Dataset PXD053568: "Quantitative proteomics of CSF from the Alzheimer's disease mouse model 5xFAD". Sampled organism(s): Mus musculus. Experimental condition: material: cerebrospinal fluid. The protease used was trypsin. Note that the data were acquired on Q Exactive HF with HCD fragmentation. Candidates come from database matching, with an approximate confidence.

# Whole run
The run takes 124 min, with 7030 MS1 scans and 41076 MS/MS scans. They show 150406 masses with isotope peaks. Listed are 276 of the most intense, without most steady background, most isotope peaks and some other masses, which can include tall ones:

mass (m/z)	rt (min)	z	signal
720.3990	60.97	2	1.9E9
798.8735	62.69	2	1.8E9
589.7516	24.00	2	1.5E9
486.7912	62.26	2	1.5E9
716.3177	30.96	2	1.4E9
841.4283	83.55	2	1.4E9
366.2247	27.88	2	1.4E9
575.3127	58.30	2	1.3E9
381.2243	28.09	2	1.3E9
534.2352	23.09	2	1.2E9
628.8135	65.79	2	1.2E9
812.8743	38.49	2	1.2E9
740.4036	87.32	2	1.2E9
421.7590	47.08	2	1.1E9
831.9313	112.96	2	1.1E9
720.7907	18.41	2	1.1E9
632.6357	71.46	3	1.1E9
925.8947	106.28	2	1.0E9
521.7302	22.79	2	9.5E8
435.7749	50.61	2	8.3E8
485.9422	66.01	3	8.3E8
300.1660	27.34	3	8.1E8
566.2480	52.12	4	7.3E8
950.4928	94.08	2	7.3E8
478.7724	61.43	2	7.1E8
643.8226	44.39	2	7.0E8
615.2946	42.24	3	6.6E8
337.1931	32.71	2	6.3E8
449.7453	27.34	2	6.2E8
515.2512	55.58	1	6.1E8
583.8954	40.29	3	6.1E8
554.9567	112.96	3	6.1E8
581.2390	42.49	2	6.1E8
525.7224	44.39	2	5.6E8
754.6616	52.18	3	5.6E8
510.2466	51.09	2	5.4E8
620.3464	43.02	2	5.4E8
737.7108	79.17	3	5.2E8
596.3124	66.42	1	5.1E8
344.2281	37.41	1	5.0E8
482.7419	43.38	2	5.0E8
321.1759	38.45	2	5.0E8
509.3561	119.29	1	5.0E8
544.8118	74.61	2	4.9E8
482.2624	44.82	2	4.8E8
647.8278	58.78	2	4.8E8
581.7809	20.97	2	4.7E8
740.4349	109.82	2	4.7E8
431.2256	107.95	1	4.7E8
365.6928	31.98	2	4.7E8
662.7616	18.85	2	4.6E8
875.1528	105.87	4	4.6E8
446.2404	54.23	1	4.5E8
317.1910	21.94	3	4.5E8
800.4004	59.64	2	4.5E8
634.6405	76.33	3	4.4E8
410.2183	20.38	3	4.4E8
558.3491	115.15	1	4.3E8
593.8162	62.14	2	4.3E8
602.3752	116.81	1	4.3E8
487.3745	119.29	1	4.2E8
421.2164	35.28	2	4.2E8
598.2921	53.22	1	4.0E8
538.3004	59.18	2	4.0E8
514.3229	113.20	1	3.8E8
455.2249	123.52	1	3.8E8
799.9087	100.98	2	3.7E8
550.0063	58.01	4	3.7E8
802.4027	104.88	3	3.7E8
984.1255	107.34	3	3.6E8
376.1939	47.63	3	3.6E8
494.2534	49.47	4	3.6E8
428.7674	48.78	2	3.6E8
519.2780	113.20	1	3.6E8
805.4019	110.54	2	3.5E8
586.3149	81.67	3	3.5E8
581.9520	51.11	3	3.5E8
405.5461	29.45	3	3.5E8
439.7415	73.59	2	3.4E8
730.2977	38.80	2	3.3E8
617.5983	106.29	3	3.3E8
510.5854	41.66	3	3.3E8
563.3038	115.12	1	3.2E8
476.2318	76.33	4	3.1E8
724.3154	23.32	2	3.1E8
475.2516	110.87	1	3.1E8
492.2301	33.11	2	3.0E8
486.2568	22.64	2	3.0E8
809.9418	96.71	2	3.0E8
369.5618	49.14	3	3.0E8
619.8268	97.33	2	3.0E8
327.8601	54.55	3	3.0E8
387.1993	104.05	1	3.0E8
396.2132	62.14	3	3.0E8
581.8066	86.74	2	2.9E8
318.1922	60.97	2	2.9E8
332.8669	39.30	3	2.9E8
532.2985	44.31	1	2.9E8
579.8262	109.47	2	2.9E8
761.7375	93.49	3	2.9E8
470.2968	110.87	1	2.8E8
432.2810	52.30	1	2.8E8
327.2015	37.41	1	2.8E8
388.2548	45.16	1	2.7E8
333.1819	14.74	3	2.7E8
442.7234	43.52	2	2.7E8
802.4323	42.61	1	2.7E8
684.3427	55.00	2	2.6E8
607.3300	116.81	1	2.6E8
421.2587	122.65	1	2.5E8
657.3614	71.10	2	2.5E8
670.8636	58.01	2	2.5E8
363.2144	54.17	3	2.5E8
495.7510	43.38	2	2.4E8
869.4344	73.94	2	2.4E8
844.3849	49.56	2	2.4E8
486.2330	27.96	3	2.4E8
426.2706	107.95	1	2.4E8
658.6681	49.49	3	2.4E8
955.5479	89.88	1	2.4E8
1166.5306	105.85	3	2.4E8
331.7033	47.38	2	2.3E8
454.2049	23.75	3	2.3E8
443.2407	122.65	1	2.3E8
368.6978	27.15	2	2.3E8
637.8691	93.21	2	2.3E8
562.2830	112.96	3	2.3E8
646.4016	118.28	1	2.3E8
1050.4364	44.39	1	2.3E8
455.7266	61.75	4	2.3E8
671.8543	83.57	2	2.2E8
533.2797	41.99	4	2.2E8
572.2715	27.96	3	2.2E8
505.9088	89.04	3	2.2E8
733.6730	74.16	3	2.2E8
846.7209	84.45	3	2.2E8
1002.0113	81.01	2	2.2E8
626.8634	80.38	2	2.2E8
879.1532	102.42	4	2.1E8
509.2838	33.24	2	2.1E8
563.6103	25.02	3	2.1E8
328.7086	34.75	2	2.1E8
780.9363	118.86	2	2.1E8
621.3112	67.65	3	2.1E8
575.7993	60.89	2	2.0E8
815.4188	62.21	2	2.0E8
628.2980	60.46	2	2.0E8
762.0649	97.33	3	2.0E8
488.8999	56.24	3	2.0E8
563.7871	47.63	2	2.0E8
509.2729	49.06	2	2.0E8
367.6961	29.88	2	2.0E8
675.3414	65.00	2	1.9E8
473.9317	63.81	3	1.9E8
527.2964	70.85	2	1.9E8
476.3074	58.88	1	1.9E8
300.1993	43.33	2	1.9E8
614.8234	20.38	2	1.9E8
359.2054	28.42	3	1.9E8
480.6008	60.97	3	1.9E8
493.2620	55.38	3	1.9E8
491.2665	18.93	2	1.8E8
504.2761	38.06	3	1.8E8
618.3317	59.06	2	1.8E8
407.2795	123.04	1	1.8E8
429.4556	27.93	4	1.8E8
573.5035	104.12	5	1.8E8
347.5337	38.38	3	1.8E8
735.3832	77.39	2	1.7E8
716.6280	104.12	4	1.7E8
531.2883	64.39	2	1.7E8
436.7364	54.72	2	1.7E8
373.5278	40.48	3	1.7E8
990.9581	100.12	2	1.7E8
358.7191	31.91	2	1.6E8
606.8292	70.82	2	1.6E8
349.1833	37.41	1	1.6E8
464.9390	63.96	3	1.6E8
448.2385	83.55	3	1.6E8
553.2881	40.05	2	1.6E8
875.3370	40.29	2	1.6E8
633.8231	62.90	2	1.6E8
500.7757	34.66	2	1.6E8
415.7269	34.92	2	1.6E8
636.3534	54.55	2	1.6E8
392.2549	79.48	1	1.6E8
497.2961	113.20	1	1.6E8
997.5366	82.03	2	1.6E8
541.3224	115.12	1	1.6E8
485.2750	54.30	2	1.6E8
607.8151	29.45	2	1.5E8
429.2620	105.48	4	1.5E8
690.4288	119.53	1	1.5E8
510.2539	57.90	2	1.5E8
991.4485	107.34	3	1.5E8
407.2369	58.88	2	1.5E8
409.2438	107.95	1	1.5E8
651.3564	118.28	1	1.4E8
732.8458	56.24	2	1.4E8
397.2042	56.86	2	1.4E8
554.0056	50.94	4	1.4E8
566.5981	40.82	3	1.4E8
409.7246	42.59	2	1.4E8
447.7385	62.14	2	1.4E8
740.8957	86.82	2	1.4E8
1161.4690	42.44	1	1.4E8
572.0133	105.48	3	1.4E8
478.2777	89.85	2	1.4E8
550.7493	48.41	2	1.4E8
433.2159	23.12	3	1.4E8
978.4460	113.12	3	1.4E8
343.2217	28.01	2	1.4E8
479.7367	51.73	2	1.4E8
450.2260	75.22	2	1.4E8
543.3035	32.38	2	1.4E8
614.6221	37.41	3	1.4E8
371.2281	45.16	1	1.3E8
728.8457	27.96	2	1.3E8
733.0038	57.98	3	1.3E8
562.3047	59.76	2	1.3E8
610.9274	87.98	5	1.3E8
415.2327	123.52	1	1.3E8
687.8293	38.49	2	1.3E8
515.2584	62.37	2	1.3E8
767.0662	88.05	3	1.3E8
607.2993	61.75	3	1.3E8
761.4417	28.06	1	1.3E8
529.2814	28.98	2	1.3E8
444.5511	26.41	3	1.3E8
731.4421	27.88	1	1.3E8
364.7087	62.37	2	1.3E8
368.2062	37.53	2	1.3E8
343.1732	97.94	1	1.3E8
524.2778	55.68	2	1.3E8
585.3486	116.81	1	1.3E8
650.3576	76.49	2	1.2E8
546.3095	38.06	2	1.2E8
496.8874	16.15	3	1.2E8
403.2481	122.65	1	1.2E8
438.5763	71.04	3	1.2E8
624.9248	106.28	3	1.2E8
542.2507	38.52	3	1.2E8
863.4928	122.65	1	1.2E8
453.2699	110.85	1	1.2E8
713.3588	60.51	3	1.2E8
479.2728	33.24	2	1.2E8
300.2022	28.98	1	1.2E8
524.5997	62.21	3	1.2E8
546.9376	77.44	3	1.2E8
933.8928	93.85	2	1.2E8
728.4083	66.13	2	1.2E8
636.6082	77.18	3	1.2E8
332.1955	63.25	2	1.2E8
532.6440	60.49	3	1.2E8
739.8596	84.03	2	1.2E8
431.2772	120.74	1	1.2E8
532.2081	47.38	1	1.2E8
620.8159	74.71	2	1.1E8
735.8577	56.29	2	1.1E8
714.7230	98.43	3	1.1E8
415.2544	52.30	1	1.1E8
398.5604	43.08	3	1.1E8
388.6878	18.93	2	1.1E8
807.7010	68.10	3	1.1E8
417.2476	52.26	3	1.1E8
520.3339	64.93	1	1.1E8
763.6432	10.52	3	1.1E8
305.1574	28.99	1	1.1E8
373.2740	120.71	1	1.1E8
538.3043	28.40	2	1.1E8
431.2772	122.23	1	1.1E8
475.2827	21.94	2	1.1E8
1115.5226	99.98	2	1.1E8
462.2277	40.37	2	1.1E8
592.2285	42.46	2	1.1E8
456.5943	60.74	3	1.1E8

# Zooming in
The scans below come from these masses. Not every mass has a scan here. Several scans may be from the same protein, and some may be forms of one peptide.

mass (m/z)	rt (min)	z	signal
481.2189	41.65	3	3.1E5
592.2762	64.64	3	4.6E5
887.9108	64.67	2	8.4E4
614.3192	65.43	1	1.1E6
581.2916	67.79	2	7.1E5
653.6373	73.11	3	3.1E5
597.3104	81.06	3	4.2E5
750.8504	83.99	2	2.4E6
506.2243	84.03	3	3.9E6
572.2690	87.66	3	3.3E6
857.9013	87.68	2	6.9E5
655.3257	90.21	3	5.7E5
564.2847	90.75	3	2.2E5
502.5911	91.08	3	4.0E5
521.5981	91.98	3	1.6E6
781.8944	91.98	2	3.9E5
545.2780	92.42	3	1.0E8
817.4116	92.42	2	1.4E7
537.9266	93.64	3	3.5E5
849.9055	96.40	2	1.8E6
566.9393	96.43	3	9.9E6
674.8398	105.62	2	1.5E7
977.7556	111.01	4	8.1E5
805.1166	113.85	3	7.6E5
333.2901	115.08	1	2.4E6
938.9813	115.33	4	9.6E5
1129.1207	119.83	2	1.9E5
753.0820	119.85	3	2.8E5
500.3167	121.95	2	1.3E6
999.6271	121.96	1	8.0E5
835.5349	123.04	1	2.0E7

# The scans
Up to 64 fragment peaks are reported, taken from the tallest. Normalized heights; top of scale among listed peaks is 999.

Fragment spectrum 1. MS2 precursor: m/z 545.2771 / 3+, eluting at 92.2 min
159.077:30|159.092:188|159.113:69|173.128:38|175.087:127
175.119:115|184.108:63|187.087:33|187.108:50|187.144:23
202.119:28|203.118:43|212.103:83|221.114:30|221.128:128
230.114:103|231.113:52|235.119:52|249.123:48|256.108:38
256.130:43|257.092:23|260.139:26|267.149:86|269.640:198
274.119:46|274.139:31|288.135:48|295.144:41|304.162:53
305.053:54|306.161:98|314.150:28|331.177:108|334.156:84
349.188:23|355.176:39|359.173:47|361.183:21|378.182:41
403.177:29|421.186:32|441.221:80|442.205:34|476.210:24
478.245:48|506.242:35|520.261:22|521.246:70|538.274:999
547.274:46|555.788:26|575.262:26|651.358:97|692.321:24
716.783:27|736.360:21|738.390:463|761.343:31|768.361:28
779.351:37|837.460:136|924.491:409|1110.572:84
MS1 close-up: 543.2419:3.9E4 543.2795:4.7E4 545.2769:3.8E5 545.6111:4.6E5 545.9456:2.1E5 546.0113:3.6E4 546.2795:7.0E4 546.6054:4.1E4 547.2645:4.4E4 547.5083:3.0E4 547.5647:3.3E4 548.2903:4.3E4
Identified fragments: y1 at 175.119, y2 at 304.162, y3 at 441.221, y3^2 at 221.114, y4 at 538.274, y4^2 at 269.640, y5 at 651.358, y6 at 738.390, y7 at 837.460, y8 at 924.491, y9 at 1110.572, y9^2 at 555.788, b3 at 230.114, y4-H2O at 520.261, y4-NH3 at 521.246, y6-NH3^2 at 361.183, y9-NH3^2 at 547.274, b3-H2O at 212.103, b4-H2O at 359.173, b5-H2O at 506.242, b6-H2O at 692.321, b7-H2O at 779.351, a3 at 202.119, GT internal at 159.077, SV-CO internal at 159.113, SV internal at 187.108, TF-CO internal at 221.128, TF-H2O internal at 231.113, PH internal at 235.119, TF internal at 249.123, WS-H2O internal at 256.108, SVS-H2O internal at 256.130, FF-CO internal at 267.149, WS internal at 274.119, SVS internal at 274.139, FF internal at 295.144, FW-CO internal at 306.161, FW internal at 334.156, FWS-H2O internal at 403.177, FWS internal at 421.186, immonium W at 159.092
Leading candidate: AGTFFWSVSIPHER
Estimated confidence: 99%

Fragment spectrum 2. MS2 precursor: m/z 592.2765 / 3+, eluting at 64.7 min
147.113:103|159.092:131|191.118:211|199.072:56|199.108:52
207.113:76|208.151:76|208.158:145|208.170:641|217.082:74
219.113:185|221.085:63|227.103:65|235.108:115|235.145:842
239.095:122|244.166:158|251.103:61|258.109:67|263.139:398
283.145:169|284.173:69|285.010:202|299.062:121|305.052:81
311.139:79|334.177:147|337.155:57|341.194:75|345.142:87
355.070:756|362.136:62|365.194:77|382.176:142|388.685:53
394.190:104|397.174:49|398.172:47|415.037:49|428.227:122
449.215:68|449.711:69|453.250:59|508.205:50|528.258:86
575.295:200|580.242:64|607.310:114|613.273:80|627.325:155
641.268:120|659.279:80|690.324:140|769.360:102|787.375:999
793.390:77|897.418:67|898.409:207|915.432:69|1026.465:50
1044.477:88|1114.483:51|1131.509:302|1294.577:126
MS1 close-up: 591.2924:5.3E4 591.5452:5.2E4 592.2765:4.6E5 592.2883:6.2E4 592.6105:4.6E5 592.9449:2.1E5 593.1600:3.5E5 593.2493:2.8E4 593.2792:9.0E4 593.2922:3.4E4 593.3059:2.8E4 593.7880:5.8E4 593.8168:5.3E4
Identified fragments: y1 at 147.113, y2 at 284.173, y3 at 341.194, y4 at 428.227, y5 at 575.295, y6 at 690.324, y7 at 787.375, y7^2 at 394.190, y8 at 915.432, y9 at 1044.477, y10 at 1131.509, y11 at 1294.577, b2 at 263.139, b3 at 334.177, y6-NH3^2 at 337.155, y7-H2O at 769.360, y8-H2O at 897.418, y8-NH3 at 898.409, y8-H2O^2 at 449.215, y8-NH3^2 at 449.711, y9-H2O at 1026.465, y10-NH3 at 1114.483, a2 at 235.145, AF-CO internal at 191.118, SE-H2O internal at 199.072, YA-CO internal at 207.113, SE internal at 217.082, AF internal at 219.113, YA internal at 235.108, YS internal at 251.103, EQ internal at 258.109, FY-CO internal at 283.145, FY internal at 311.139, SEQ internal at 345.142, YAF internal at 382.176, FYS internal at 398.172, YSEQ internal at 508.205, PDFSGH internal at 641.268
Leading candidate: VYAFYSEQPDFSGHK
Estimated confidence: 99%

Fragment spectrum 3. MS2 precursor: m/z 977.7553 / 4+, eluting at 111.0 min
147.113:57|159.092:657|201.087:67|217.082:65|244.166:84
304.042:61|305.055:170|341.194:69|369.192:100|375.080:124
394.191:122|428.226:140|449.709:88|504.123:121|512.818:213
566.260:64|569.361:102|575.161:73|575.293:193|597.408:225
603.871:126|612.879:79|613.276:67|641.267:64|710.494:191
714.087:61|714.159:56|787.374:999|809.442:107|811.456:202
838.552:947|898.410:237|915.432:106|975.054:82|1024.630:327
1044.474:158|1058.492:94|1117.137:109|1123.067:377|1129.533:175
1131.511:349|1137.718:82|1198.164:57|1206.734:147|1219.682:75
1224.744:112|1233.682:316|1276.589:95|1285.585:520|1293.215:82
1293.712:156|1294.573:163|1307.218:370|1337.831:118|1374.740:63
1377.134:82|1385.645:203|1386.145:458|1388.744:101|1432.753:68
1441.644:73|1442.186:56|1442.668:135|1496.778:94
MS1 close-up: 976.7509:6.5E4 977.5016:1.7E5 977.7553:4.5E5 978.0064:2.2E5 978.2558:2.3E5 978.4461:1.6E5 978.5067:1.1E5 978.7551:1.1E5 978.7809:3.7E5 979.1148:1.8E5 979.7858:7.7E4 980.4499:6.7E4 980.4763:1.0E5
Identified fragments: y1 at 147.113, y3 at 341.194, y4 at 428.226, y5 at 575.293, y7 at 787.374, y7^2 at 394.191, y8 at 915.432, y9 at 1044.474, y10 at 1131.511, y10^2 at 566.260, y11 at 1294.573, y12 at 1441.644, y22^2 at 1285.585, y24^2 at 1385.645, y25^2 at 1442.186, b5 at 597.408, b6 at 710.494, b7 at 838.552, b8 at 1024.630, b8^2 at 512.818, b9 at 1137.718, b9^2 at 569.361, b10 at 1224.744, b10^2 at 612.879, b11 at 1337.831, b16^2 at 975.054, b20^2 at 1198.164, b21^2 at 1233.682, b22^2 at 1307.218, b23^2 at 1388.744, b25^2 at 1496.778, y8-NH3 at 898.410, y8-NH3^2 at 449.709, y22-H2O^2 at 1276.589, y24-NH3^2 at 1377.134, b10-H2O at 1206.734, b10-H2O^2 at 603.871, SE internal at 217.082, PDFSGH internal at 641.267, immonium W at 159.092, y24^2 M+1 at 1386.145
Leading candidate: RILTILQWLSLPDNERPSVYAFYSEQPDFSGHK selected as M+1
Estimated confidence: 99%

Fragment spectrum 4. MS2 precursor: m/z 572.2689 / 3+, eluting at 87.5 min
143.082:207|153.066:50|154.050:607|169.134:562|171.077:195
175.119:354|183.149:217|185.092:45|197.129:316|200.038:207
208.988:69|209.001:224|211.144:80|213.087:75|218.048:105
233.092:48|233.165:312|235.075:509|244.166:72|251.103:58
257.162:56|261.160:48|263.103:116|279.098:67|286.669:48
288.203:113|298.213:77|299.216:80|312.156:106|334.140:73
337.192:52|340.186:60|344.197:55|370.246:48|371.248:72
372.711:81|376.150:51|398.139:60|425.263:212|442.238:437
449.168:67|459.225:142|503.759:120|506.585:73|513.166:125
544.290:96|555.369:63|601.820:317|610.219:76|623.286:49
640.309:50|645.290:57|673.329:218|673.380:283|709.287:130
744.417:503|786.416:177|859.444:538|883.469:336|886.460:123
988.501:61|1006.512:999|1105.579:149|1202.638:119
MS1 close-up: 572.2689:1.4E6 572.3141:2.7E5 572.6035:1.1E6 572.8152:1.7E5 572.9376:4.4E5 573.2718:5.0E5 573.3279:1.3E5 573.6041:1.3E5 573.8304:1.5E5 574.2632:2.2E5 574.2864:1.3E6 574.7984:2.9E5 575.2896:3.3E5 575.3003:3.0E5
Identified fragments: y1 at 175.119, y2 at 288.203, y3 at 425.263, y4^2 at 286.669, y5 at 673.380, y5^2 at 337.192, y6 at 744.417, y6^2 at 372.711, y7 at 859.444, y8 at 1006.512, y8^2 at 503.759, y9 at 1105.579, y10 at 1202.638, y10^2 at 601.820, b2 at 235.075, b3 at 398.139, b4 at 513.166, b5 at 610.219, b6 at 709.287, y8-H2O at 988.501, y9-H2O^2 at 544.290, b2-CH4SO at 171.077, b3-CH4SO at 334.140, b4-CH4SO at 449.168, b6-CH4SO at 645.290, PV-CO internal at 169.134, DP-CO internal at 185.092, PV internal at 197.129, DP internal at 213.087, YD-CO internal at 251.103, FD internal at 263.103, YD internal at 279.098, DPV internal at 312.156, PVF internal at 344.197, YDP internal at 376.150, DPVF internal at 459.225
Leading candidate: SM(ox)YDPVFDATFHLR
Estimated confidence: 99%

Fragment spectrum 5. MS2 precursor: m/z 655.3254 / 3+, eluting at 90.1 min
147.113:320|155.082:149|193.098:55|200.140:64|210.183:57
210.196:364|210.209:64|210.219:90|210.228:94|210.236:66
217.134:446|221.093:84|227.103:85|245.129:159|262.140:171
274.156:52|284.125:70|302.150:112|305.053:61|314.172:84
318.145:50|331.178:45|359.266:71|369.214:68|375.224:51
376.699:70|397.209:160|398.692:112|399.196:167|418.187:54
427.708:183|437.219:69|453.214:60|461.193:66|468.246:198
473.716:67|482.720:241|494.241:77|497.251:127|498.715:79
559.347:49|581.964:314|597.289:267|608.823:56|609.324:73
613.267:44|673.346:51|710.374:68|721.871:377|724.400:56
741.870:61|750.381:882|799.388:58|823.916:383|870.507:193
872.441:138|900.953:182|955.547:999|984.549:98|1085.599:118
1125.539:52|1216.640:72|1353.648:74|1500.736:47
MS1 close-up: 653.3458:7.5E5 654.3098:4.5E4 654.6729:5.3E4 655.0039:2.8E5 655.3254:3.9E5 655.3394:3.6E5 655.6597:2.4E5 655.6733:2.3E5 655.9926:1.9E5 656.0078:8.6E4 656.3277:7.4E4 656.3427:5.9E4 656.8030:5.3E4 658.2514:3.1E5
Identified fragments: y1 at 147.113, y2 at 262.140, y3 at 375.224, y7 at 870.507, y8 at 984.549, y9 at 1085.599, y10 at 1216.640, y10^2 at 608.823, y11^2 at 673.346, y12^2 at 721.871, y13^2 at 750.381, y14^2 at 823.916, y15^2 at 872.441, y15^3 at 581.964, y16^2 at 900.953, b2 at 221.093, b3 at 318.145, y13-NH3^2 at 741.870, a2 at 193.098, GPE internal at 284.125, GPF internal at 302.150, PLREID internal at 724.400, y10^2 M+1 at 609.324
Leading candidate: YGPFGPEMTNPLREIDK
Estimated confidence: 99%

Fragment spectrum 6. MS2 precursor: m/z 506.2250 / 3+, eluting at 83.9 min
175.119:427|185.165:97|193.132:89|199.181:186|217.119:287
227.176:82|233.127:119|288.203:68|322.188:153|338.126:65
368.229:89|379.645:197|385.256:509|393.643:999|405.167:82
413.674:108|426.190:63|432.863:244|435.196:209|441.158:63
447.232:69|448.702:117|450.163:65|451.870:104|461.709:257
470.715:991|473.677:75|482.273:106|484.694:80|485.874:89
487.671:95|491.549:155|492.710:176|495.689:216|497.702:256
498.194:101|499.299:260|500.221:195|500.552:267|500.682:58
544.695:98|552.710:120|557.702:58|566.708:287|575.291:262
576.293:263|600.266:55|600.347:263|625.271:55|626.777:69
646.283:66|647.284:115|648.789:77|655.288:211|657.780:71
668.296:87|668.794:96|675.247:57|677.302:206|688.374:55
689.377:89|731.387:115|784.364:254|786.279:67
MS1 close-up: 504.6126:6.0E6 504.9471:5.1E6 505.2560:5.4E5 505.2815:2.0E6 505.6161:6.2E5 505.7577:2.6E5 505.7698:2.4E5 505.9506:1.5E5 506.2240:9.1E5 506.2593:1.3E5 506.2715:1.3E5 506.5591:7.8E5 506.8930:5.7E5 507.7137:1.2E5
Relative to scan 5, this peptide measures about 447.30 Da lighter. Shifted by that mass, divided by the ion's charge: scan 5's y14^2 to 600.266 (y10^2 here), y15^2 to 648.789 (y11^2 here), y15^3 to 432.863 (y11^3 here), y16^2 to 677.302 (y12^2 here).
Identified fragments: y1 at 175.119, y2 at 288.203, y3 at 385.256, y3^2 at 193.132, y4 at 499.299, y5 at 600.347, y6 at 731.387, y10^2 at 600.266, y11^2 at 648.789, y11^3 at 432.863, y12^2 at 677.302, y12^3 at 451.870, b7 at 786.279, y3-NH3 at 368.229, y4-NH3 at 482.273, y12-H2O^2 at 668.296, y12-NH3^2 at 668.794, prec-H2O^3 at 500.221, prec-NH3^3 at 500.552
Leading candidate: YGPFGPEMTNPLR with a calcium ion in place of two protons (+37.947 Da); the site is not settled
Estimated confidence: 90%

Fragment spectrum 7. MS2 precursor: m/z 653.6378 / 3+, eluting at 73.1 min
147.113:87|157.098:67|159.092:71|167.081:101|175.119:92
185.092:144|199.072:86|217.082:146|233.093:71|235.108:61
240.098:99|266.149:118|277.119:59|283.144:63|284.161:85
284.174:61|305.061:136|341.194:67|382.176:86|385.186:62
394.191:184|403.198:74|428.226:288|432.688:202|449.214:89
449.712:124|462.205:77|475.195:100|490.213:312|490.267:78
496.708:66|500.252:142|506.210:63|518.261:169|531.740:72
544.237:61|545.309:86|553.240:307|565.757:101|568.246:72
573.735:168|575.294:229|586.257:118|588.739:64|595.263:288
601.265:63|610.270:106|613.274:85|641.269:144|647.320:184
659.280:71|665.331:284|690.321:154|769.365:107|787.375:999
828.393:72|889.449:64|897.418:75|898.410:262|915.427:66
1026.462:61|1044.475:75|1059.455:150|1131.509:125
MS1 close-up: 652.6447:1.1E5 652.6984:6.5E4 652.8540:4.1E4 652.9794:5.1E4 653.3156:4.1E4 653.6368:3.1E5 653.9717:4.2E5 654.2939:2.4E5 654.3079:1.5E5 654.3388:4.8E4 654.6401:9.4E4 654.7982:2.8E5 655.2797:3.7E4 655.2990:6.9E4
Compared with scan 2, the neutral mass is about 184.08 Da heavier. The peaks in common include that scan's y2, y3, y4, y5, y6, y7, y7^2 and y10. Moved by the same mass: scan 2's b3 to 518.261 (b5 here).
Identified fragments: y1 at 147.113, y2 at 284.174, y3 at 341.194, y4 at 428.226, y5 at 575.294, y6 at 690.321, y7 at 787.375, y7^2 at 394.191, y10 at 1131.509, b2 at 185.092, b3 at 284.161, b5 at 518.261, b6 at 665.331, b7 at 828.393, b8 at 915.427, b9 at 1044.475, y7-H2O at 769.365, y7-H2O^2 at 385.186, y8-NH3 at 898.410, y8-H2O^2 at 449.214, b2-H2O at 167.081, b3-H2O at 266.149, b5-H2O at 500.252, b6-H2O at 647.320, b8-H2O at 897.418, b9-H2O at 1026.462, a2 at 157.098, a5 at 490.267, SE-H2O internal at 199.072, SE internal at 217.082, YA internal at 235.108, YAF internal at 382.176, PDFSGH internal at 641.269
Leading candidate: PSVYAFYSEQPDFSGHK
Estimated confidence: 99%

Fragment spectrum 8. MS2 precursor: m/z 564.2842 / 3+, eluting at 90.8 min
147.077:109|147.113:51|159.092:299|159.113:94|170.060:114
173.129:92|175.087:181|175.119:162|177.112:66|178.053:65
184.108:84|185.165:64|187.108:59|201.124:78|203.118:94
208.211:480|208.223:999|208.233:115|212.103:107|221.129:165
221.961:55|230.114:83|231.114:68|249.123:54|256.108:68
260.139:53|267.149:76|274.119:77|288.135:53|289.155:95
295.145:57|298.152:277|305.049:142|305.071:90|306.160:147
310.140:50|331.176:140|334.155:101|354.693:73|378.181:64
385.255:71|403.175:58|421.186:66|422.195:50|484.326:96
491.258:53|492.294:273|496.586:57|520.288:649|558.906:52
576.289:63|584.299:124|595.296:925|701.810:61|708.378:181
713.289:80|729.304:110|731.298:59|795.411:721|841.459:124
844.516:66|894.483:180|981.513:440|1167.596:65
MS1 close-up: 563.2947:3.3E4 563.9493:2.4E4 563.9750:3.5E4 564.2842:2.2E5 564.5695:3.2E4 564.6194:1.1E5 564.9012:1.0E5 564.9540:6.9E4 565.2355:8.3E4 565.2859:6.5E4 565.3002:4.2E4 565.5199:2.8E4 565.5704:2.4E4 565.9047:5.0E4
Against scan 1, the neutral mass is about 57.02 Da heavier. The peaks in common include scan 1's b3 and y1. Moved by the same mass, divided by the ion's charge: scan 1's y4 to 595.296, y4^2 to 298.152, y5 to 708.378, y6 to 795.411, y7 to 894.483.
Identified fragments: y1 at 175.119, y4 at 595.296, y4^2 at 298.152, y5 at 708.378, y5^2 at 354.693, y6 at 795.411, y7 at 894.483, y8 at 981.513, y8^2 at 491.258, y9 at 1167.596, y9^2 at 584.299, b3 at 230.114, b3-H2O at 212.103, FWS-H2O internal at 403.175, FWS internal at 421.186, immonium W at 159.092
Leading candidate: AGTFFWSVSIPH(cam)ER
Estimated confidence: 60%
Lower-ranked matches: AGTFFWSVSIPHE(cam)R (15%)

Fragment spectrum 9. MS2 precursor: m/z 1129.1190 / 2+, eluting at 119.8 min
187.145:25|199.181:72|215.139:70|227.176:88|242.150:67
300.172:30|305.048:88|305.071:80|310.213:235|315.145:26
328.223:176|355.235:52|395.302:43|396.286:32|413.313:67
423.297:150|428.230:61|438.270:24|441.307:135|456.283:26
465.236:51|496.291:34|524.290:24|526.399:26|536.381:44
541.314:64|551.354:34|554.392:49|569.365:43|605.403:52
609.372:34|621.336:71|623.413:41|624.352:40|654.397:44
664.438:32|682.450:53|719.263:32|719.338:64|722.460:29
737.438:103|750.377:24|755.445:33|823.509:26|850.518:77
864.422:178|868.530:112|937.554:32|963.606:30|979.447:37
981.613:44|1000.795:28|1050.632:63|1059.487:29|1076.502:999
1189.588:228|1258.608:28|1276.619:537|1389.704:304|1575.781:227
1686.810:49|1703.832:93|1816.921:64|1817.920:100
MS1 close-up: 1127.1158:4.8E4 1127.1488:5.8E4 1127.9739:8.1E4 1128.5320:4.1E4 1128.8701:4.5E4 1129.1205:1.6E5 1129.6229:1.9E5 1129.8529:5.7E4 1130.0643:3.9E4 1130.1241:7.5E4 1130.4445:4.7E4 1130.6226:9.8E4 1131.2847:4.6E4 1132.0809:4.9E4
Identified fragments: y4 at 465.236, y5 at 621.336, y6 at 750.377, y7 at 864.422, y8 at 979.447, y9 at 1076.502, y10 at 1189.588, y11 at 1276.619, y12 at 1389.704, y13 at 1575.781, y14 at 1703.832, y15 at 1816.921, b2 at 227.176, b3 at 328.223, b4 at 441.307, b5 at 554.392, b6 at 682.450, b7 at 868.530, b8 at 981.613, y11-H2O at 1258.608, y14-NH3 at 1686.810, b3-H2O at 310.213, b4-H2O at 423.297, b5-H2O at 536.381, b6-H2O at 664.438, b7-H2O at 850.518, b8-H2O at 963.606, b9-H2O at 1050.632, a2 at 199.181, a4 at 413.313, a5 at 526.399, LT-CO internal at 187.145, LT internal at 215.139, LQ internal at 242.150, WL internal at 300.172, QW internal at 315.145, ILQ internal at 355.235, LQW internal at 428.230, TILQ internal at 456.283, ILQW internal at 541.314, y15 M+1 at 1817.920
Leading candidate: ILTILQWLSLPDNERPSVY
Estimated confidence: 99%

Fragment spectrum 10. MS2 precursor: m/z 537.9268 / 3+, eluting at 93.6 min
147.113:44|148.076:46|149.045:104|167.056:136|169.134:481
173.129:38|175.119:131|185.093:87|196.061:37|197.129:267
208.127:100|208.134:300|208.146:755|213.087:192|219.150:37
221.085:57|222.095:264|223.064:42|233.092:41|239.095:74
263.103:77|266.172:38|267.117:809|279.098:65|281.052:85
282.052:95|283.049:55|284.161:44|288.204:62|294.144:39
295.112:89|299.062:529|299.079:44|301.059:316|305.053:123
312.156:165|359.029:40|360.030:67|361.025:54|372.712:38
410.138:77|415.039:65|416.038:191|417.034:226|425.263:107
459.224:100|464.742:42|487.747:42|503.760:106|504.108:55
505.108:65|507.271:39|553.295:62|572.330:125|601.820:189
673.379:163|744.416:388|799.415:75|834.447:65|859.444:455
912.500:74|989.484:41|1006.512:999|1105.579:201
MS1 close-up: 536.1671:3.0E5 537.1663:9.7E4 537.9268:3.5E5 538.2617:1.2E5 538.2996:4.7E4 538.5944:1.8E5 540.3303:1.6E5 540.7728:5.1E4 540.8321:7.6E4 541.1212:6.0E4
Relative to scan 4, this peptide measures about 103.03 Da lighter. Shared peaks include that scan's y5, y6, y6^2, y7, y8, y8^2, y9 and y10^2. Shifted by that mass: that scan's b3 to 295.112 (b2 here), b4 to 410.138 (b3 here).
Identified fragments: y1 at 175.119, y2 at 288.204, y3 at 425.263, y4 at 572.330, y5 at 673.379, y6 at 744.416, y6^2 at 372.712, y7 at 859.444, y8 at 1006.512, y8^2 at 503.760, y9 at 1105.579, y9^2 at 553.295, y10^2 at 601.820, b2 at 295.112, b3 at 410.138, y8-NH3 at 989.484, a2 at 267.117, PV-CO internal at 169.134, DP-CO internal at 185.093, PV internal at 197.129, DP internal at 213.087, FD internal at 263.103, YD internal at 279.098, DPV internal at 312.156, DPVF internal at 459.224
Leading candidate: MYDPVFDATFHLR
Estimated confidence: 99%

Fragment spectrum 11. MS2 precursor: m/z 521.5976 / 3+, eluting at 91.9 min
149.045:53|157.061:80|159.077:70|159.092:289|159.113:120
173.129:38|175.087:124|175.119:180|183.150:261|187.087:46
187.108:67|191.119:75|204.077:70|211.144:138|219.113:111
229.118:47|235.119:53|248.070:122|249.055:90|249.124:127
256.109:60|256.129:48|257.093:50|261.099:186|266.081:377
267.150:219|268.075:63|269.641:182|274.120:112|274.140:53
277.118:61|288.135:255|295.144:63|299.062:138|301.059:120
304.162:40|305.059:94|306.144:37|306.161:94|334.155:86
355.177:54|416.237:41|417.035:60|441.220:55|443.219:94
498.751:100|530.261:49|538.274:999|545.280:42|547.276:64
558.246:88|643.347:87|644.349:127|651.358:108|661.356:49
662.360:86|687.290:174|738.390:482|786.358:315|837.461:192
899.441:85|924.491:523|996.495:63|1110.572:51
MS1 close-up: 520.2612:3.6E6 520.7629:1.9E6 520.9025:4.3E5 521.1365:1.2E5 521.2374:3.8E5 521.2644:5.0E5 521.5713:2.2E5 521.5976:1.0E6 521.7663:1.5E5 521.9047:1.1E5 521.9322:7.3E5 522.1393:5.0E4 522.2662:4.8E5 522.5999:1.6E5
Relative to scan 1, the neutral mass is about 71.04 Da lighter. The peaks in common include scan 1's y3, y4, y4^2, y5, y6, y7, y8 and y9. Shifted by that mass: that scan's b3 to 159.077 (b2 here).
Identified fragments: y1 at 175.119, y2 at 304.162, y3 at 441.220, y4 at 538.274, y4^2 at 269.641, y5 at 651.358, y6 at 738.390, y7 at 837.461, y8 at 924.491, y9 at 1110.572, b2 at 159.077, b3 at 306.144, y9-NH3^2 at 547.276, b3-H2O at 288.135, SV-CO internal at 159.113, IP-CO internal at 183.150, SV internal at 187.108, IP internal at 211.144, PH internal at 235.119, TF internal at 249.124, WS-H2O internal at 256.109, SVS-H2O internal at 256.129, FF-CO internal at 267.150, WS internal at 274.120, SVS internal at 274.140, FF internal at 295.144, FW-CO internal at 306.161, FW internal at 334.155, immonium W at 159.092
Leading candidate: GTFFWSVSIPHER
Estimated confidence: 99%

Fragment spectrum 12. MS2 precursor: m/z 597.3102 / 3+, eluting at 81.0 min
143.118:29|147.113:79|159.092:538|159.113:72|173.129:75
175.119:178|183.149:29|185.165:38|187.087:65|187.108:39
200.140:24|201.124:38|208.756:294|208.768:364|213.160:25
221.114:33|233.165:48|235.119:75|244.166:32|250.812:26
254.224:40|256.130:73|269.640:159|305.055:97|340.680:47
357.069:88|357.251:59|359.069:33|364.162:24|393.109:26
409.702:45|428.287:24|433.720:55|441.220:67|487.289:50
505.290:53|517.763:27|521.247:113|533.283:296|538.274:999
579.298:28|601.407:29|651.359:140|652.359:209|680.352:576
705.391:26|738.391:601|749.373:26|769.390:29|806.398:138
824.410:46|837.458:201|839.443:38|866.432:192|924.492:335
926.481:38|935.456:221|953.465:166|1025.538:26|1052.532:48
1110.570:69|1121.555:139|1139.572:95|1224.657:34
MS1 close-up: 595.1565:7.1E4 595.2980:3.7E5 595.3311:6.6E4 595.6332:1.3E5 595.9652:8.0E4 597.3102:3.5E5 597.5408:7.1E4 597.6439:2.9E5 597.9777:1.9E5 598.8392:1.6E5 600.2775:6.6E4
Against scan 1, this peptide measures about 156.10 Da heavier. Shared peaks include that scan's y3^2, y4, y4^2, y5, y6, y7, y8 and y9.
Identified fragments: y1 at 175.119, y3 at 441.220, y3^2 at 221.114, y4 at 538.274, y4^2 at 269.640, y5 at 651.359, y6 at 738.391, y7 at 837.458, y8 at 924.492, y9 at 1110.570, b5 at 533.283, b6 at 680.352, b6^2 at 340.680, b7 at 866.432, b7^2 at 433.720, b8 at 953.465, b9 at 1052.532, b10 at 1139.572, y4-NH3 at 521.247, b8-H2O at 935.456, b9-H2O^2 at 517.763, b10-H2O at 1121.555, a5 at 505.290, a6 at 652.359, SV-CO internal at 159.113, SI-CO internal at 173.129, SV internal at 187.108, SI internal at 201.124, PH internal at 235.119, PHE internal at 364.162, immonium W at 159.092
Leading candidate: RAGTFFWSVSIPHER
Estimated confidence: 99%

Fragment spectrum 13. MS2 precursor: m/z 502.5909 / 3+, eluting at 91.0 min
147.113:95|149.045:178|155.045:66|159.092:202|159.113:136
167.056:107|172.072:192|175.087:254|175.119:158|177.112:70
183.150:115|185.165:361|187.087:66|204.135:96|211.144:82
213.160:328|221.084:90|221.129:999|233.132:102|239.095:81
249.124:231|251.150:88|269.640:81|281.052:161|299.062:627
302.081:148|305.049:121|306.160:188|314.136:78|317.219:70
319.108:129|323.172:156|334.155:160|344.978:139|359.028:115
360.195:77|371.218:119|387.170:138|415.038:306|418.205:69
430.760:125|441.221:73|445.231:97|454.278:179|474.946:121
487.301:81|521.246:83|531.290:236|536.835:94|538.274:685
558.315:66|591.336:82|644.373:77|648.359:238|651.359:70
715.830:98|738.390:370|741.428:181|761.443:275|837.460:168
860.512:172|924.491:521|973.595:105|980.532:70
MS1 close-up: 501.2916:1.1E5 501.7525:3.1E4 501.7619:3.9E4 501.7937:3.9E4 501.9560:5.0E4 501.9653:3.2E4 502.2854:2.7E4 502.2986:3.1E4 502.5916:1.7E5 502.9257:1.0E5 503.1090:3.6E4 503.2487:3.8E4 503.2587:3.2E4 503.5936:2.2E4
Relative to scan 11, this peptide measures about 57.02 Da lighter. Recurring here: scan 11's y1, y3, y4, y4^2, y5, y6, y7 and y8. Moved by the same mass: that scan's b3 to 249.124 (b2 here).
Identified fragments: y1 at 175.119, y3 at 441.221, y4 at 538.274, y4^2 at 269.640, y5 at 651.359, y6 at 738.390, y7 at 837.460, y8 at 924.491, b2 at 249.124, y4-NH3 at 521.246, a2 at 221.129, immonium W at 159.092
Leading candidate: TFFWSVSIPHER
Estimated confidence: 99%

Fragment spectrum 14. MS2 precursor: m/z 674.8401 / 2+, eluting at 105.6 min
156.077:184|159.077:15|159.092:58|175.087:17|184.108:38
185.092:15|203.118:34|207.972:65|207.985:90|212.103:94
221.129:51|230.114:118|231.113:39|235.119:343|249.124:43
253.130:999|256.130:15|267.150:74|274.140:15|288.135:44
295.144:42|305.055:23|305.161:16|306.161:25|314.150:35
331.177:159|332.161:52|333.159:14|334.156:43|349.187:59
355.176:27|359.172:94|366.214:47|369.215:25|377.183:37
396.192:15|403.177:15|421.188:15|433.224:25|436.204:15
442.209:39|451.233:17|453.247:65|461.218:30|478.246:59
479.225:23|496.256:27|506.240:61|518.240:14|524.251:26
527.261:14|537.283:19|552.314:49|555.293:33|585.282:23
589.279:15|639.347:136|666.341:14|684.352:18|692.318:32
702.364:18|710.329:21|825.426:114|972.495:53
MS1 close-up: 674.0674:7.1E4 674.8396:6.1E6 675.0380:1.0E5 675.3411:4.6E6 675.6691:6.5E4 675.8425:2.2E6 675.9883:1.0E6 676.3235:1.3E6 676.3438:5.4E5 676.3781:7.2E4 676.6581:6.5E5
Compared with scan 1, the neutral mass is about 285.14 Da lighter. Shared peaks include scan 1's b3. Shifted by that mass: that scan's y3 to 156.077 (y1 here), y4 to 253.130 (y2 here), y5 to 366.214 (y3 here), y6 to 453.247 (y4 here), y7 to 552.314 (y5 here).
Identified fragments: y1 at 156.077, y2 at 253.130, y3 at 366.214, y4 at 453.247, y5 at 552.314, y6 at 639.347, y7 at 825.426, y8 at 972.495, b3 at 230.114, b4 at 377.183, b5 at 524.251, b6 at 710.329, y2-H2O at 235.119, b3-H2O at 212.103, b4-H2O at 359.172, b5-H2O at 506.240, b6-H2O at 692.318, a4 at 349.187, a5 at 496.256, GT internal at 159.077, TF-CO internal at 221.129, TF-H2O internal at 231.113, TF internal at 249.124, SVS-H2O internal at 256.130, FF-CO internal at 267.150, SVS internal at 274.140, FF internal at 295.144, FW-CO internal at 306.161, FW internal at 334.156, TFF internal at 396.192, FWS-H2O internal at 403.177, FWS internal at 421.188, immonium W at 159.092
Leading candidate: AGTFFWSVSIPH
Estimated confidence: 99%

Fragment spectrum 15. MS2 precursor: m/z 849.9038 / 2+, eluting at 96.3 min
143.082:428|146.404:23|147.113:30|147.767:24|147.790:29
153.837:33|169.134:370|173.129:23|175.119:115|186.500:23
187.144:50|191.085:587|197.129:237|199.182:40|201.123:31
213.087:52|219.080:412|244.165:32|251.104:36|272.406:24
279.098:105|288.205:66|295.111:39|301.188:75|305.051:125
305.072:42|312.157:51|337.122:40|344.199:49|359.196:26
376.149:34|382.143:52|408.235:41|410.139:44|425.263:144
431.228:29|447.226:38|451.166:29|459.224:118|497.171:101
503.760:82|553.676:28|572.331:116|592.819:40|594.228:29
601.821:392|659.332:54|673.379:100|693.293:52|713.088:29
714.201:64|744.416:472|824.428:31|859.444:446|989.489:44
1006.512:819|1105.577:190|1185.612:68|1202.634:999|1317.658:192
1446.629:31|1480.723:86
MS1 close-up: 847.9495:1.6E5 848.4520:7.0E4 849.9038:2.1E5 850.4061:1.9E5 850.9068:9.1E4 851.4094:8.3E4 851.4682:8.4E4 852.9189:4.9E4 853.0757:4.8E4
Against scan 4, this peptide measures about 15.99 Da lighter. The peaks in common include that scan's y5, y6, y7, y8, y8^2, y9, y10 and y10^2. Moved by the same mass: that scan's b2 to 219.080, b3 to 382.143, b4 to 497.171, b5 to 594.228, b6 to 693.293.
Identified fragments: y1 at 175.119, y2 at 288.205, y3 at 425.263, y4 at 572.331, y5 at 673.379, y6 at 744.416, y7 at 859.444, y8 at 1006.512, y8^2 at 503.760, y9 at 1105.577, y10 at 1202.634, y10^2 at 601.821, y11 at 1317.658, y11^2 at 659.332, y12 at 1480.723, b2 at 219.080, b3 at 382.143, b4 at 497.171, b5 at 594.228, b6 at 693.293, y3-NH3 at 408.235, y8-NH3 at 989.489, y10-NH3 at 1185.612, y10-H2O^2 at 592.819, a2 at 191.085, PV-CO internal at 169.134, PV internal at 197.129, DP internal at 213.087, YD-CO internal at 251.104, YD internal at 279.098, MY internal at 295.111, DPV internal at 312.157, PVF internal at 344.199, YDP internal at 376.149, MYD internal at 410.139, DPVF internal at 459.224
Leading candidate: SMYDPVFDATFHLR
Estimated confidence: 99%

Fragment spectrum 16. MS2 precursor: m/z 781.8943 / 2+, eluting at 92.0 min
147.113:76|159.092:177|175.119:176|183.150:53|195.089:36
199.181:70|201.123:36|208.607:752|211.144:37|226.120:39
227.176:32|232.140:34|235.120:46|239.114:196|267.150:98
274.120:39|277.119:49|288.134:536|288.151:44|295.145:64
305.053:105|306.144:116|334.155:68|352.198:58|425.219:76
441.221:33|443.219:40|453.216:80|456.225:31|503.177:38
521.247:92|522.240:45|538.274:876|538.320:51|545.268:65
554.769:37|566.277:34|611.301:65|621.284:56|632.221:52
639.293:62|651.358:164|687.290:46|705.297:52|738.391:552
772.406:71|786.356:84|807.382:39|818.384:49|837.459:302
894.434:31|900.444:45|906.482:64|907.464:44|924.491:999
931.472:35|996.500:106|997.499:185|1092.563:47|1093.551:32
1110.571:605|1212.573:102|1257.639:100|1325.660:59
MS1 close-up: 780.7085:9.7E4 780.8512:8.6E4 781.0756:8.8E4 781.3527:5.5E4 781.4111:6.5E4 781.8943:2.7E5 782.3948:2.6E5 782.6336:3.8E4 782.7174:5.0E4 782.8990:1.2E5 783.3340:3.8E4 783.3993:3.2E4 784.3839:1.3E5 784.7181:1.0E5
Same neutral mass as scan 11, at another charge and at about the same time. The peaks in common include that scan's y1, y3, y4, y5, y6, y7, y8 and y9.
Identified fragments: y1 at 175.119, y3 at 441.221, y4 at 538.274, y5 at 651.358, y6 at 738.391, y7 at 837.459, y8 at 924.491, y9 at 1110.571, y10 at 1257.639, b3 at 306.144, b4 at 453.216, b5 at 639.293, y4-NH3 at 521.247, y8-H2O at 906.482, y8-NH3 at 907.464, y9-H2O at 1092.563, y9-NH3 at 1093.551, b3-H2O at 288.134, b5-H2O at 621.284, b7-H2O at 807.382, a4 at 425.219, a5 at 611.301, IP-CO internal at 183.150, SI internal at 201.123, IP internal at 211.144, PH internal at 235.120, FF-CO internal at 267.150, WS internal at 274.120, FF internal at 295.145, FW internal at 334.155, immonium W at 159.092
Leading candidate: GTFFWSVSIPHER
Estimated confidence: 99%

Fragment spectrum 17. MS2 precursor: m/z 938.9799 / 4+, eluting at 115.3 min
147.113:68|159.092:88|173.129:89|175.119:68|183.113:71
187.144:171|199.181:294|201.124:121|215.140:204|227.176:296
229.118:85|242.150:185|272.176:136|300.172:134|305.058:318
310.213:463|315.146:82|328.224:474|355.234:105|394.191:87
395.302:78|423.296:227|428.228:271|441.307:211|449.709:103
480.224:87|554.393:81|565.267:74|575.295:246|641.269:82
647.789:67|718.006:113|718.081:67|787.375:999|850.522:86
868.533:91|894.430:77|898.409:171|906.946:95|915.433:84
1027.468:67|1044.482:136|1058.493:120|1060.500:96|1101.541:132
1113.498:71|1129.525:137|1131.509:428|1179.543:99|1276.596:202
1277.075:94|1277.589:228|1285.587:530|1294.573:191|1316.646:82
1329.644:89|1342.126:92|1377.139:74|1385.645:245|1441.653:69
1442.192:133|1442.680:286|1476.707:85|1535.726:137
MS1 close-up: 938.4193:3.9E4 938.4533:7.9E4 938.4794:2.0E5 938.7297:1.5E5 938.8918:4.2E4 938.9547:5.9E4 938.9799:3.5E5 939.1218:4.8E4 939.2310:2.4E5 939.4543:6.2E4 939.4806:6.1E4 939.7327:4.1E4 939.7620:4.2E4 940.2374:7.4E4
Identified fragments: y1 at 147.113, y4 at 428.228, y5 at 575.295, y7 at 787.375, y7^2 at 394.191, y8 at 915.433, y9 at 1044.482, y10 at 1131.509, y11 at 1294.573, y11^2 at 647.789, y12 at 1441.653, y20^2 at 1179.543, y22^2 at 1285.587, y23^2 at 1342.126, y24^2 at 1385.645, y25^2 at 1442.192, b2 at 227.176, b3 at 328.224, b4 at 441.307, b5 at 554.393, b7 at 868.533, y8-NH3 at 898.409, y8-NH3^2 at 449.709, y10-H2O at 1113.498, y22-NH3^2 at 1277.075, y24-NH3^2 at 1377.139, b3-H2O at 310.213, b4-H2O at 423.296, b7-H2O at 850.522, a2 at 199.181, LS-CO internal at 173.129, LS-H2O internal at 183.113, LT-CO internal at 187.144, LS internal at 201.124, LT internal at 215.140, LQ internal at 242.150, WL-CO internal at 272.176, WL internal at 300.172, QW internal at 315.146, ILQ internal at 355.234, PDFSGH internal at 641.269, immonium W at 159.092
Leading candidate: ILTILQWLSLPDNERPSVYAFYSEQPDFSGHK selected as M+2
Estimated confidence: 99%

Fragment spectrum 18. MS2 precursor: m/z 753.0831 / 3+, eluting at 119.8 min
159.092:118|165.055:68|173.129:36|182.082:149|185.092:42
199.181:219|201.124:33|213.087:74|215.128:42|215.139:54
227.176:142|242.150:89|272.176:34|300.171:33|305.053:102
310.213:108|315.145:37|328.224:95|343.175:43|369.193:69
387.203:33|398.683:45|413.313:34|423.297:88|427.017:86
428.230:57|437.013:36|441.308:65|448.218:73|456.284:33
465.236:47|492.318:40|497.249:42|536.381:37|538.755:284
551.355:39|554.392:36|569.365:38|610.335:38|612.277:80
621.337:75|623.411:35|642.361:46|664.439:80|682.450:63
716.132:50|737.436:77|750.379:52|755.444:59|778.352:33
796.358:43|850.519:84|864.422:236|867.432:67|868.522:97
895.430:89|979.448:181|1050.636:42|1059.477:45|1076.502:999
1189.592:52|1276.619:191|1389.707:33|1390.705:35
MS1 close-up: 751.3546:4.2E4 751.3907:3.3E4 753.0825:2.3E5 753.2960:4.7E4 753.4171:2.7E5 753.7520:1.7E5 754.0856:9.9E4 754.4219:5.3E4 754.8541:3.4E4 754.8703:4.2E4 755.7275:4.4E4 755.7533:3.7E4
Same neutral mass as scan 9, in a different charge state and at about the same time. Recurring here: that scan's y5, y6, y7, y8, y9, y10, y11 and y12.
Identified fragments: y1 at 182.082, y4 at 465.236, y5 at 621.337, y6 at 750.379, y7 at 864.422, y8 at 979.448, y9 at 1076.502, y9^2 at 538.755, y10 at 1189.592, y11 at 1276.619, y12 at 1389.707, b2 at 227.176, b3 at 328.224, b4 at 441.308, b5 at 554.392, b6 at 682.450, y9-NH3 at 1059.477, b3-H2O at 310.213, b4-H2O at 423.297, b5-H2O at 536.381, b6-H2O at 664.439, b7-H2O at 850.519, b9-H2O at 1050.636, a2 at 199.181, a4 at 413.313, LS-CO internal at 173.129, PS internal at 185.092, LS internal at 201.124, PD internal at 213.087, LT internal at 215.139, LQ internal at 242.150, WL-CO internal at 272.176, WL internal at 300.171, QW internal at 315.145, WLS-H2O internal at 369.193, WLS internal at 387.203, LQW internal at 428.230, TILQ internal at 456.284, NERP internal at 497.249, PDNER internal at 612.277, immonium W at 159.092, y12 M+1 at 1390.705
Leading candidate: ILTILQWLSLPDNERPSVY
Estimated confidence: 99%

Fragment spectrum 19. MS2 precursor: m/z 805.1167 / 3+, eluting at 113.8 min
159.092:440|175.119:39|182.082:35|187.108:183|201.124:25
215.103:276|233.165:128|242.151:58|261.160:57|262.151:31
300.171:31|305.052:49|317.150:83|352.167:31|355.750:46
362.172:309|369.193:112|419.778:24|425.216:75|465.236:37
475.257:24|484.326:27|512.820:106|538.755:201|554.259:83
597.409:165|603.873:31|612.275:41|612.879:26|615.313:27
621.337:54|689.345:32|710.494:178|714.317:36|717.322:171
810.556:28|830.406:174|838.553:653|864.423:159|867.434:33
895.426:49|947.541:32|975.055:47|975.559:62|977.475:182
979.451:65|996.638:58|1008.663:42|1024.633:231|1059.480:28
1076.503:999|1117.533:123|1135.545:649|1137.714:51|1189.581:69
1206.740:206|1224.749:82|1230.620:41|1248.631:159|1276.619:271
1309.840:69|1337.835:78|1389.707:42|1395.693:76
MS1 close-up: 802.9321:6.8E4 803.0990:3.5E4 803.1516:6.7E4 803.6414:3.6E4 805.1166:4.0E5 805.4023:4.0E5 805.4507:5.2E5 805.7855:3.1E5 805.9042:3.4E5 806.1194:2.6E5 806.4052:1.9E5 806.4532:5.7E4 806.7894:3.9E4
Compared with scan 18, this peptide measures about 156.10 Da heavier. Recurring here: that scan's y5, y7, y8, y9, y9^2, y10, y11 and y12. Shifted by that mass: scan 18's b3 to 484.326 (b4 here), b4 to 597.409 (b5 here), b5 to 710.494 (b6 here), b6 to 838.553 (b7 here).
Identified fragments: y1 at 182.082, y4 at 465.236, y5 at 621.337, y7 at 864.423, y8 at 979.451, y9 at 1076.503, y9^2 at 538.755, y10 at 1189.581, y11 at 1276.619, y12 at 1389.707, b4 at 484.326, b5 at 597.409, b6 at 710.494, b6^2 at 355.750, b7 at 838.553, b7^2 at 419.778, b8 at 1024.633, b8^2 at 512.820, b9 at 1137.714, b10 at 1224.749, b10^2 at 612.879, b11 at 1337.835, b16^2 at 975.055, y9-NH3 at 1059.480, b10-H2O at 1206.740, b10-H2O^2 at 603.873, a7 at 810.556, a8 at 996.638, a11 at 1309.840, SV internal at 187.108, LS internal at 201.124, LQ internal at 242.151, WL internal at 300.171, PDNER internal at 612.275, immonium W at 159.092, b16^2 M+1 at 975.559
Leading candidate: RILTILQWLSLPDNERPSVY
Estimated confidence: 99%

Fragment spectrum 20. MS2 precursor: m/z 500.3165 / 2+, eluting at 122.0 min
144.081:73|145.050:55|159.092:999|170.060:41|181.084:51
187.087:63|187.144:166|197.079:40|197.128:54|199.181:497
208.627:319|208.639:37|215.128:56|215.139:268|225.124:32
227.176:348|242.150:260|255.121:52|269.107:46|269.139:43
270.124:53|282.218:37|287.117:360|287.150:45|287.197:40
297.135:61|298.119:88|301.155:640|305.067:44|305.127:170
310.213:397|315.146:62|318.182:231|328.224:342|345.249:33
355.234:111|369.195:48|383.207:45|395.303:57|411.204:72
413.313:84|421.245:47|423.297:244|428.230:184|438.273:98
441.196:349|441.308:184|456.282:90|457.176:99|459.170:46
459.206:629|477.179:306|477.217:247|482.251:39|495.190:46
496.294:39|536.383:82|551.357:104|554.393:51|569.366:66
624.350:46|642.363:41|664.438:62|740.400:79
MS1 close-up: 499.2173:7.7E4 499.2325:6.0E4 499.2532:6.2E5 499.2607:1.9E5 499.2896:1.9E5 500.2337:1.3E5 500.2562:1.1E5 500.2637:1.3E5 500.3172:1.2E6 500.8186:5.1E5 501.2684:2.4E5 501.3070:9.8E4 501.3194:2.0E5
Relative to scan 9, the neutral mass is about 1257.60 Da lighter. Recurring here: scan 9's b2, b3, b4 and b5. Shifted by that mass: that scan's y13 to 318.182 (y2 here).
Identified fragments: y2 at 318.182, b2 at 227.176, b3 at 328.224, b4 at 441.308, b5 at 554.393, y3-H2O at 428.230, b3-H2O at 310.213, b4-H2O at 423.297, b5-H2O at 536.383, b6-H2O at 664.438, a2 at 199.181, a4 at 413.313, ILQ internal at 355.234, TILQ internal at 456.282, immonium W at 159.092
Leading candidate: ILTILQWL
Estimated confidence: 98%

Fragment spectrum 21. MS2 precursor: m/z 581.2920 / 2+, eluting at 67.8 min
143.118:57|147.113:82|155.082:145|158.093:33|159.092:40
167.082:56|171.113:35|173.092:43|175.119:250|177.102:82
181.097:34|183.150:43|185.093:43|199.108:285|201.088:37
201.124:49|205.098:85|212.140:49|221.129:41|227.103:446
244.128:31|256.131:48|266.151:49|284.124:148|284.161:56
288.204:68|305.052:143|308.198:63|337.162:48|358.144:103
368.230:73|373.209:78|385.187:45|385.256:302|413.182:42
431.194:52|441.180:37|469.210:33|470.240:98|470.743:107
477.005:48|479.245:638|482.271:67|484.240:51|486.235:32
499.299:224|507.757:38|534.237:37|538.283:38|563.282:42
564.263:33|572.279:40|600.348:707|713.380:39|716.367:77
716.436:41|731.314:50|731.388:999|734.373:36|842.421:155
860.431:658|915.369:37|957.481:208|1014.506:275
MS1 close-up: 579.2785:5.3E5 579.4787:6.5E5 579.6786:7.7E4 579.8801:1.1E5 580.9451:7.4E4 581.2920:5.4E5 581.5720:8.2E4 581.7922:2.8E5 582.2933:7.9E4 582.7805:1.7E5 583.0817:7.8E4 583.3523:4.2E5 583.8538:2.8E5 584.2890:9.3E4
Against scan 6, this peptide measures about 355.08 Da lighter. Recurring here: that scan's y1, y2, y3, y4, y5 and y6. Moved by the same mass: that scan's b7 to 431.194 (b4 here).
Identified fragments: y1 at 175.119, y2 at 288.204, y3 at 385.256, y4 at 499.299, y5 at 600.348, y6 at 731.388, y7 at 860.431, y8 at 957.481, y8^2 at 479.245, y9 at 1014.506, y9^2 at 507.757, b2 at 205.098, b4 at 431.194, y1-NH3 at 158.093, y3-NH3 at 368.230, y4-NH3 at 482.271, y6-H2O at 713.380, y7-H2O at 842.421, y8-H2O^2 at 470.240, b4-H2O at 413.182, a2 at 177.102, GP internal at 155.082, PE-CO internal at 199.108, PE internal at 227.103, GPE internal at 284.124, PEM internal at 358.144, y8-H2O^2 M+1 at 470.743
Leading candidate: FGPEMTNPLR
Estimated confidence: 99%

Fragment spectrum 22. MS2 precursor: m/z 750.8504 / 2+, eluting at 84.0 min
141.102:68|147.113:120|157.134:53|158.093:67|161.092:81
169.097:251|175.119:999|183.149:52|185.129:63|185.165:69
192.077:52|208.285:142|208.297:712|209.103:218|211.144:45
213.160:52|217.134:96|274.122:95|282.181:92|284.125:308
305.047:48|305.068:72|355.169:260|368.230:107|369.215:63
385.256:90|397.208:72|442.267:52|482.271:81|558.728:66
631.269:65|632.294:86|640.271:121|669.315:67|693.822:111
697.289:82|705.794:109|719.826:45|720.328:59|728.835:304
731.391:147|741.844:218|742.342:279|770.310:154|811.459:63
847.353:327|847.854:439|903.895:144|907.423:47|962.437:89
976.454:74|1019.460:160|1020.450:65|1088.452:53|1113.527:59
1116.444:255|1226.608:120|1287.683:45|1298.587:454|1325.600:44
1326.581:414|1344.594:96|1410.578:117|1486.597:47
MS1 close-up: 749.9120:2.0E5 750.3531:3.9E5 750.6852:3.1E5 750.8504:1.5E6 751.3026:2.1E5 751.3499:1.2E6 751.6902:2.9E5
Identified fragments: y1 at 175.119, y3 at 385.256, y6 at 731.391, y12^2 at 669.315, b7 at 770.310, b10 at 1116.444, b12 at 1326.581, y1-NH3 at 158.093, y3-NH3 at 368.230, y4-NH3 at 482.271, y8-NH3 at 962.437, y9-NH3 at 1019.460, y11-NH3^2 at 632.294, a10 at 1088.452, a12 at 1298.587, prec-H2O^2 at 741.844, prec-NH3^2 at 742.342
Leading candidate: YGPFGPEMTNPLR, carrying a sodium ion in place of a proton (+21.982 Da) at an undetermined site
Estimated confidence: 25%

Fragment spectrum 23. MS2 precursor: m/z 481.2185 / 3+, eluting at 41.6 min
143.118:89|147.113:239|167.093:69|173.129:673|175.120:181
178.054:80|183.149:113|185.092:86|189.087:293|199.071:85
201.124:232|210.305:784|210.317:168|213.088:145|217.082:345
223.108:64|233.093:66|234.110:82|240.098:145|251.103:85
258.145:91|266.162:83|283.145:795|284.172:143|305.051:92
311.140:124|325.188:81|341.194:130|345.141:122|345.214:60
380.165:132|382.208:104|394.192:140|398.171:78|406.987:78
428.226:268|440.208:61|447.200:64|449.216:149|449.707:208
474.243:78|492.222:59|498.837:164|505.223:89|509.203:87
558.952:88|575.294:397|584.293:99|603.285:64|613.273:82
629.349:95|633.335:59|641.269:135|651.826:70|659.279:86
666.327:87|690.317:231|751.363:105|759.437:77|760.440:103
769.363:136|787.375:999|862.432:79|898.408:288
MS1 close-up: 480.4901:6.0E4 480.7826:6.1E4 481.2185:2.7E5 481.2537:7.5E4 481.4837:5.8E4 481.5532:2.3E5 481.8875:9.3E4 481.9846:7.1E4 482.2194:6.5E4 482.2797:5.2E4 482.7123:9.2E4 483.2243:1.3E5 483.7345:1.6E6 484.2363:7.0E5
Compared with scan 2, this peptide measures about 333.17 Da lighter. Shared peaks include scan 2's y1, y2, y3, y4, y5, y6, y7 and y7^2.
Identified fragments: y1 at 147.113, y2 at 284.172, y3 at 341.194, y4 at 428.226, y5 at 575.294, y6 at 690.317, y7 at 787.375, y7^2 at 394.192, b2 at 311.140, b3 at 398.171, y2-H2O at 266.162, y7-H2O at 769.363, y8-NH3 at 898.408, y8-H2O^2 at 449.216, y8-NH3^2 at 449.707, b3-H2O at 380.165, b4-H2O at 509.203, a2 at 283.145, PD-CO internal at 185.092, SE-CO internal at 189.087, SE-H2O internal at 199.071, PD internal at 213.088, SE internal at 217.082, YS-CO internal at 223.108, YS-H2O internal at 233.093, YS internal at 251.103, SEQ internal at 345.141, PDFSGH internal at 641.269
Leading candidate: FYSEQPDFSGHK
Estimated confidence: 99%

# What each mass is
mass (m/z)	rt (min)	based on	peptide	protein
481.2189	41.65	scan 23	FYSEQPDFSGHK	Enpp2
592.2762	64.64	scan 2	VYAFYSEQPDFSGHK	Enpp2
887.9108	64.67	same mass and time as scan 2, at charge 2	VYAFYSEQPDFSGHK	Enpp2
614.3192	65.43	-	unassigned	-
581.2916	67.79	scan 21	FGPEMTNPLR	Enpp2
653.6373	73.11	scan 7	PSVYAFYSEQPDFSGHK	Enpp2
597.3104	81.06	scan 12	RAGTFFWSVSIPHER	Enpp2
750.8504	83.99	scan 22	YGPFGPEMTNPLR + a sodium ion in place of a proton (+21.982 Da) (site open) (only a guess)	Enpp2, if the peptide is right
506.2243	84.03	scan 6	YGPFGPEMTNPLR plus a calcium ion in place of two protons (+37.947 Da), site not determined	Enpp2
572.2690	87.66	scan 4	SM(ox)YDPVFDATFHLR	Enpp2
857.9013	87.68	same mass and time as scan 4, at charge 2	SM(ox)YDPVFDATFHLR	Enpp2
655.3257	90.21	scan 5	YGPFGPEMTNPLREIDK	Enpp2
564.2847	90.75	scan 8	AGTFFWSVSIPH(cam)ER (uncertain)	Enpp2, if the peptide is right
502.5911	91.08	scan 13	TFFWSVSIPHER	Enpp2
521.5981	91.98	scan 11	GTFFWSVSIPHER	Enpp2
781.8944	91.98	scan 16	GTFFWSVSIPHER	Enpp2
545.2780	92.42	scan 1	AGTFFWSVSIPHER	Enpp2
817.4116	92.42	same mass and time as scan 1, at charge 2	AGTFFWSVSIPHER	Enpp2
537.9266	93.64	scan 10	MYDPVFDATFHLR	Enpp2
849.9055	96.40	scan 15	SMYDPVFDATFHLR	Enpp2
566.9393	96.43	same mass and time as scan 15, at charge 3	SMYDPVFDATFHLR	Enpp2
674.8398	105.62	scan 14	AGTFFWSVSIPH	Enpp2
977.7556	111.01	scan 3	RILTILQWLSLPDNERPSVYAFYSEQPDFSGHK selected as M+1	Enpp2
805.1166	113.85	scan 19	RILTILQWLSLPDNERPSVY	Enpp2
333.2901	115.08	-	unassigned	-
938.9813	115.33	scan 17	ILTILQWLSLPDNERPSVYAFYSEQPDFSGHK selected as M+2	Enpp2
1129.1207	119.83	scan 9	ILTILQWLSLPDNERPSVY	Enpp2
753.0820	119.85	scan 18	ILTILQWLSLPDNERPSVY	Enpp2
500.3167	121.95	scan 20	ILTILQWL	Enpp2
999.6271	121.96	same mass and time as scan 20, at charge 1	ILTILQWL	Enpp2
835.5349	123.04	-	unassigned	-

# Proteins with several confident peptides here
- Scans 1, 2, 3, 4, 5, 6, 7, 9, 10, 11, 12, 13, 14, 15, 16, 17, 18, 19, 20, 21 and 23: 18 peptides of Autotaxin (Enpp2, Q9R1E6). These scans cover residues 231-244 and 269-333 of its 862 residues. Scans 8 and 22 may belong here too.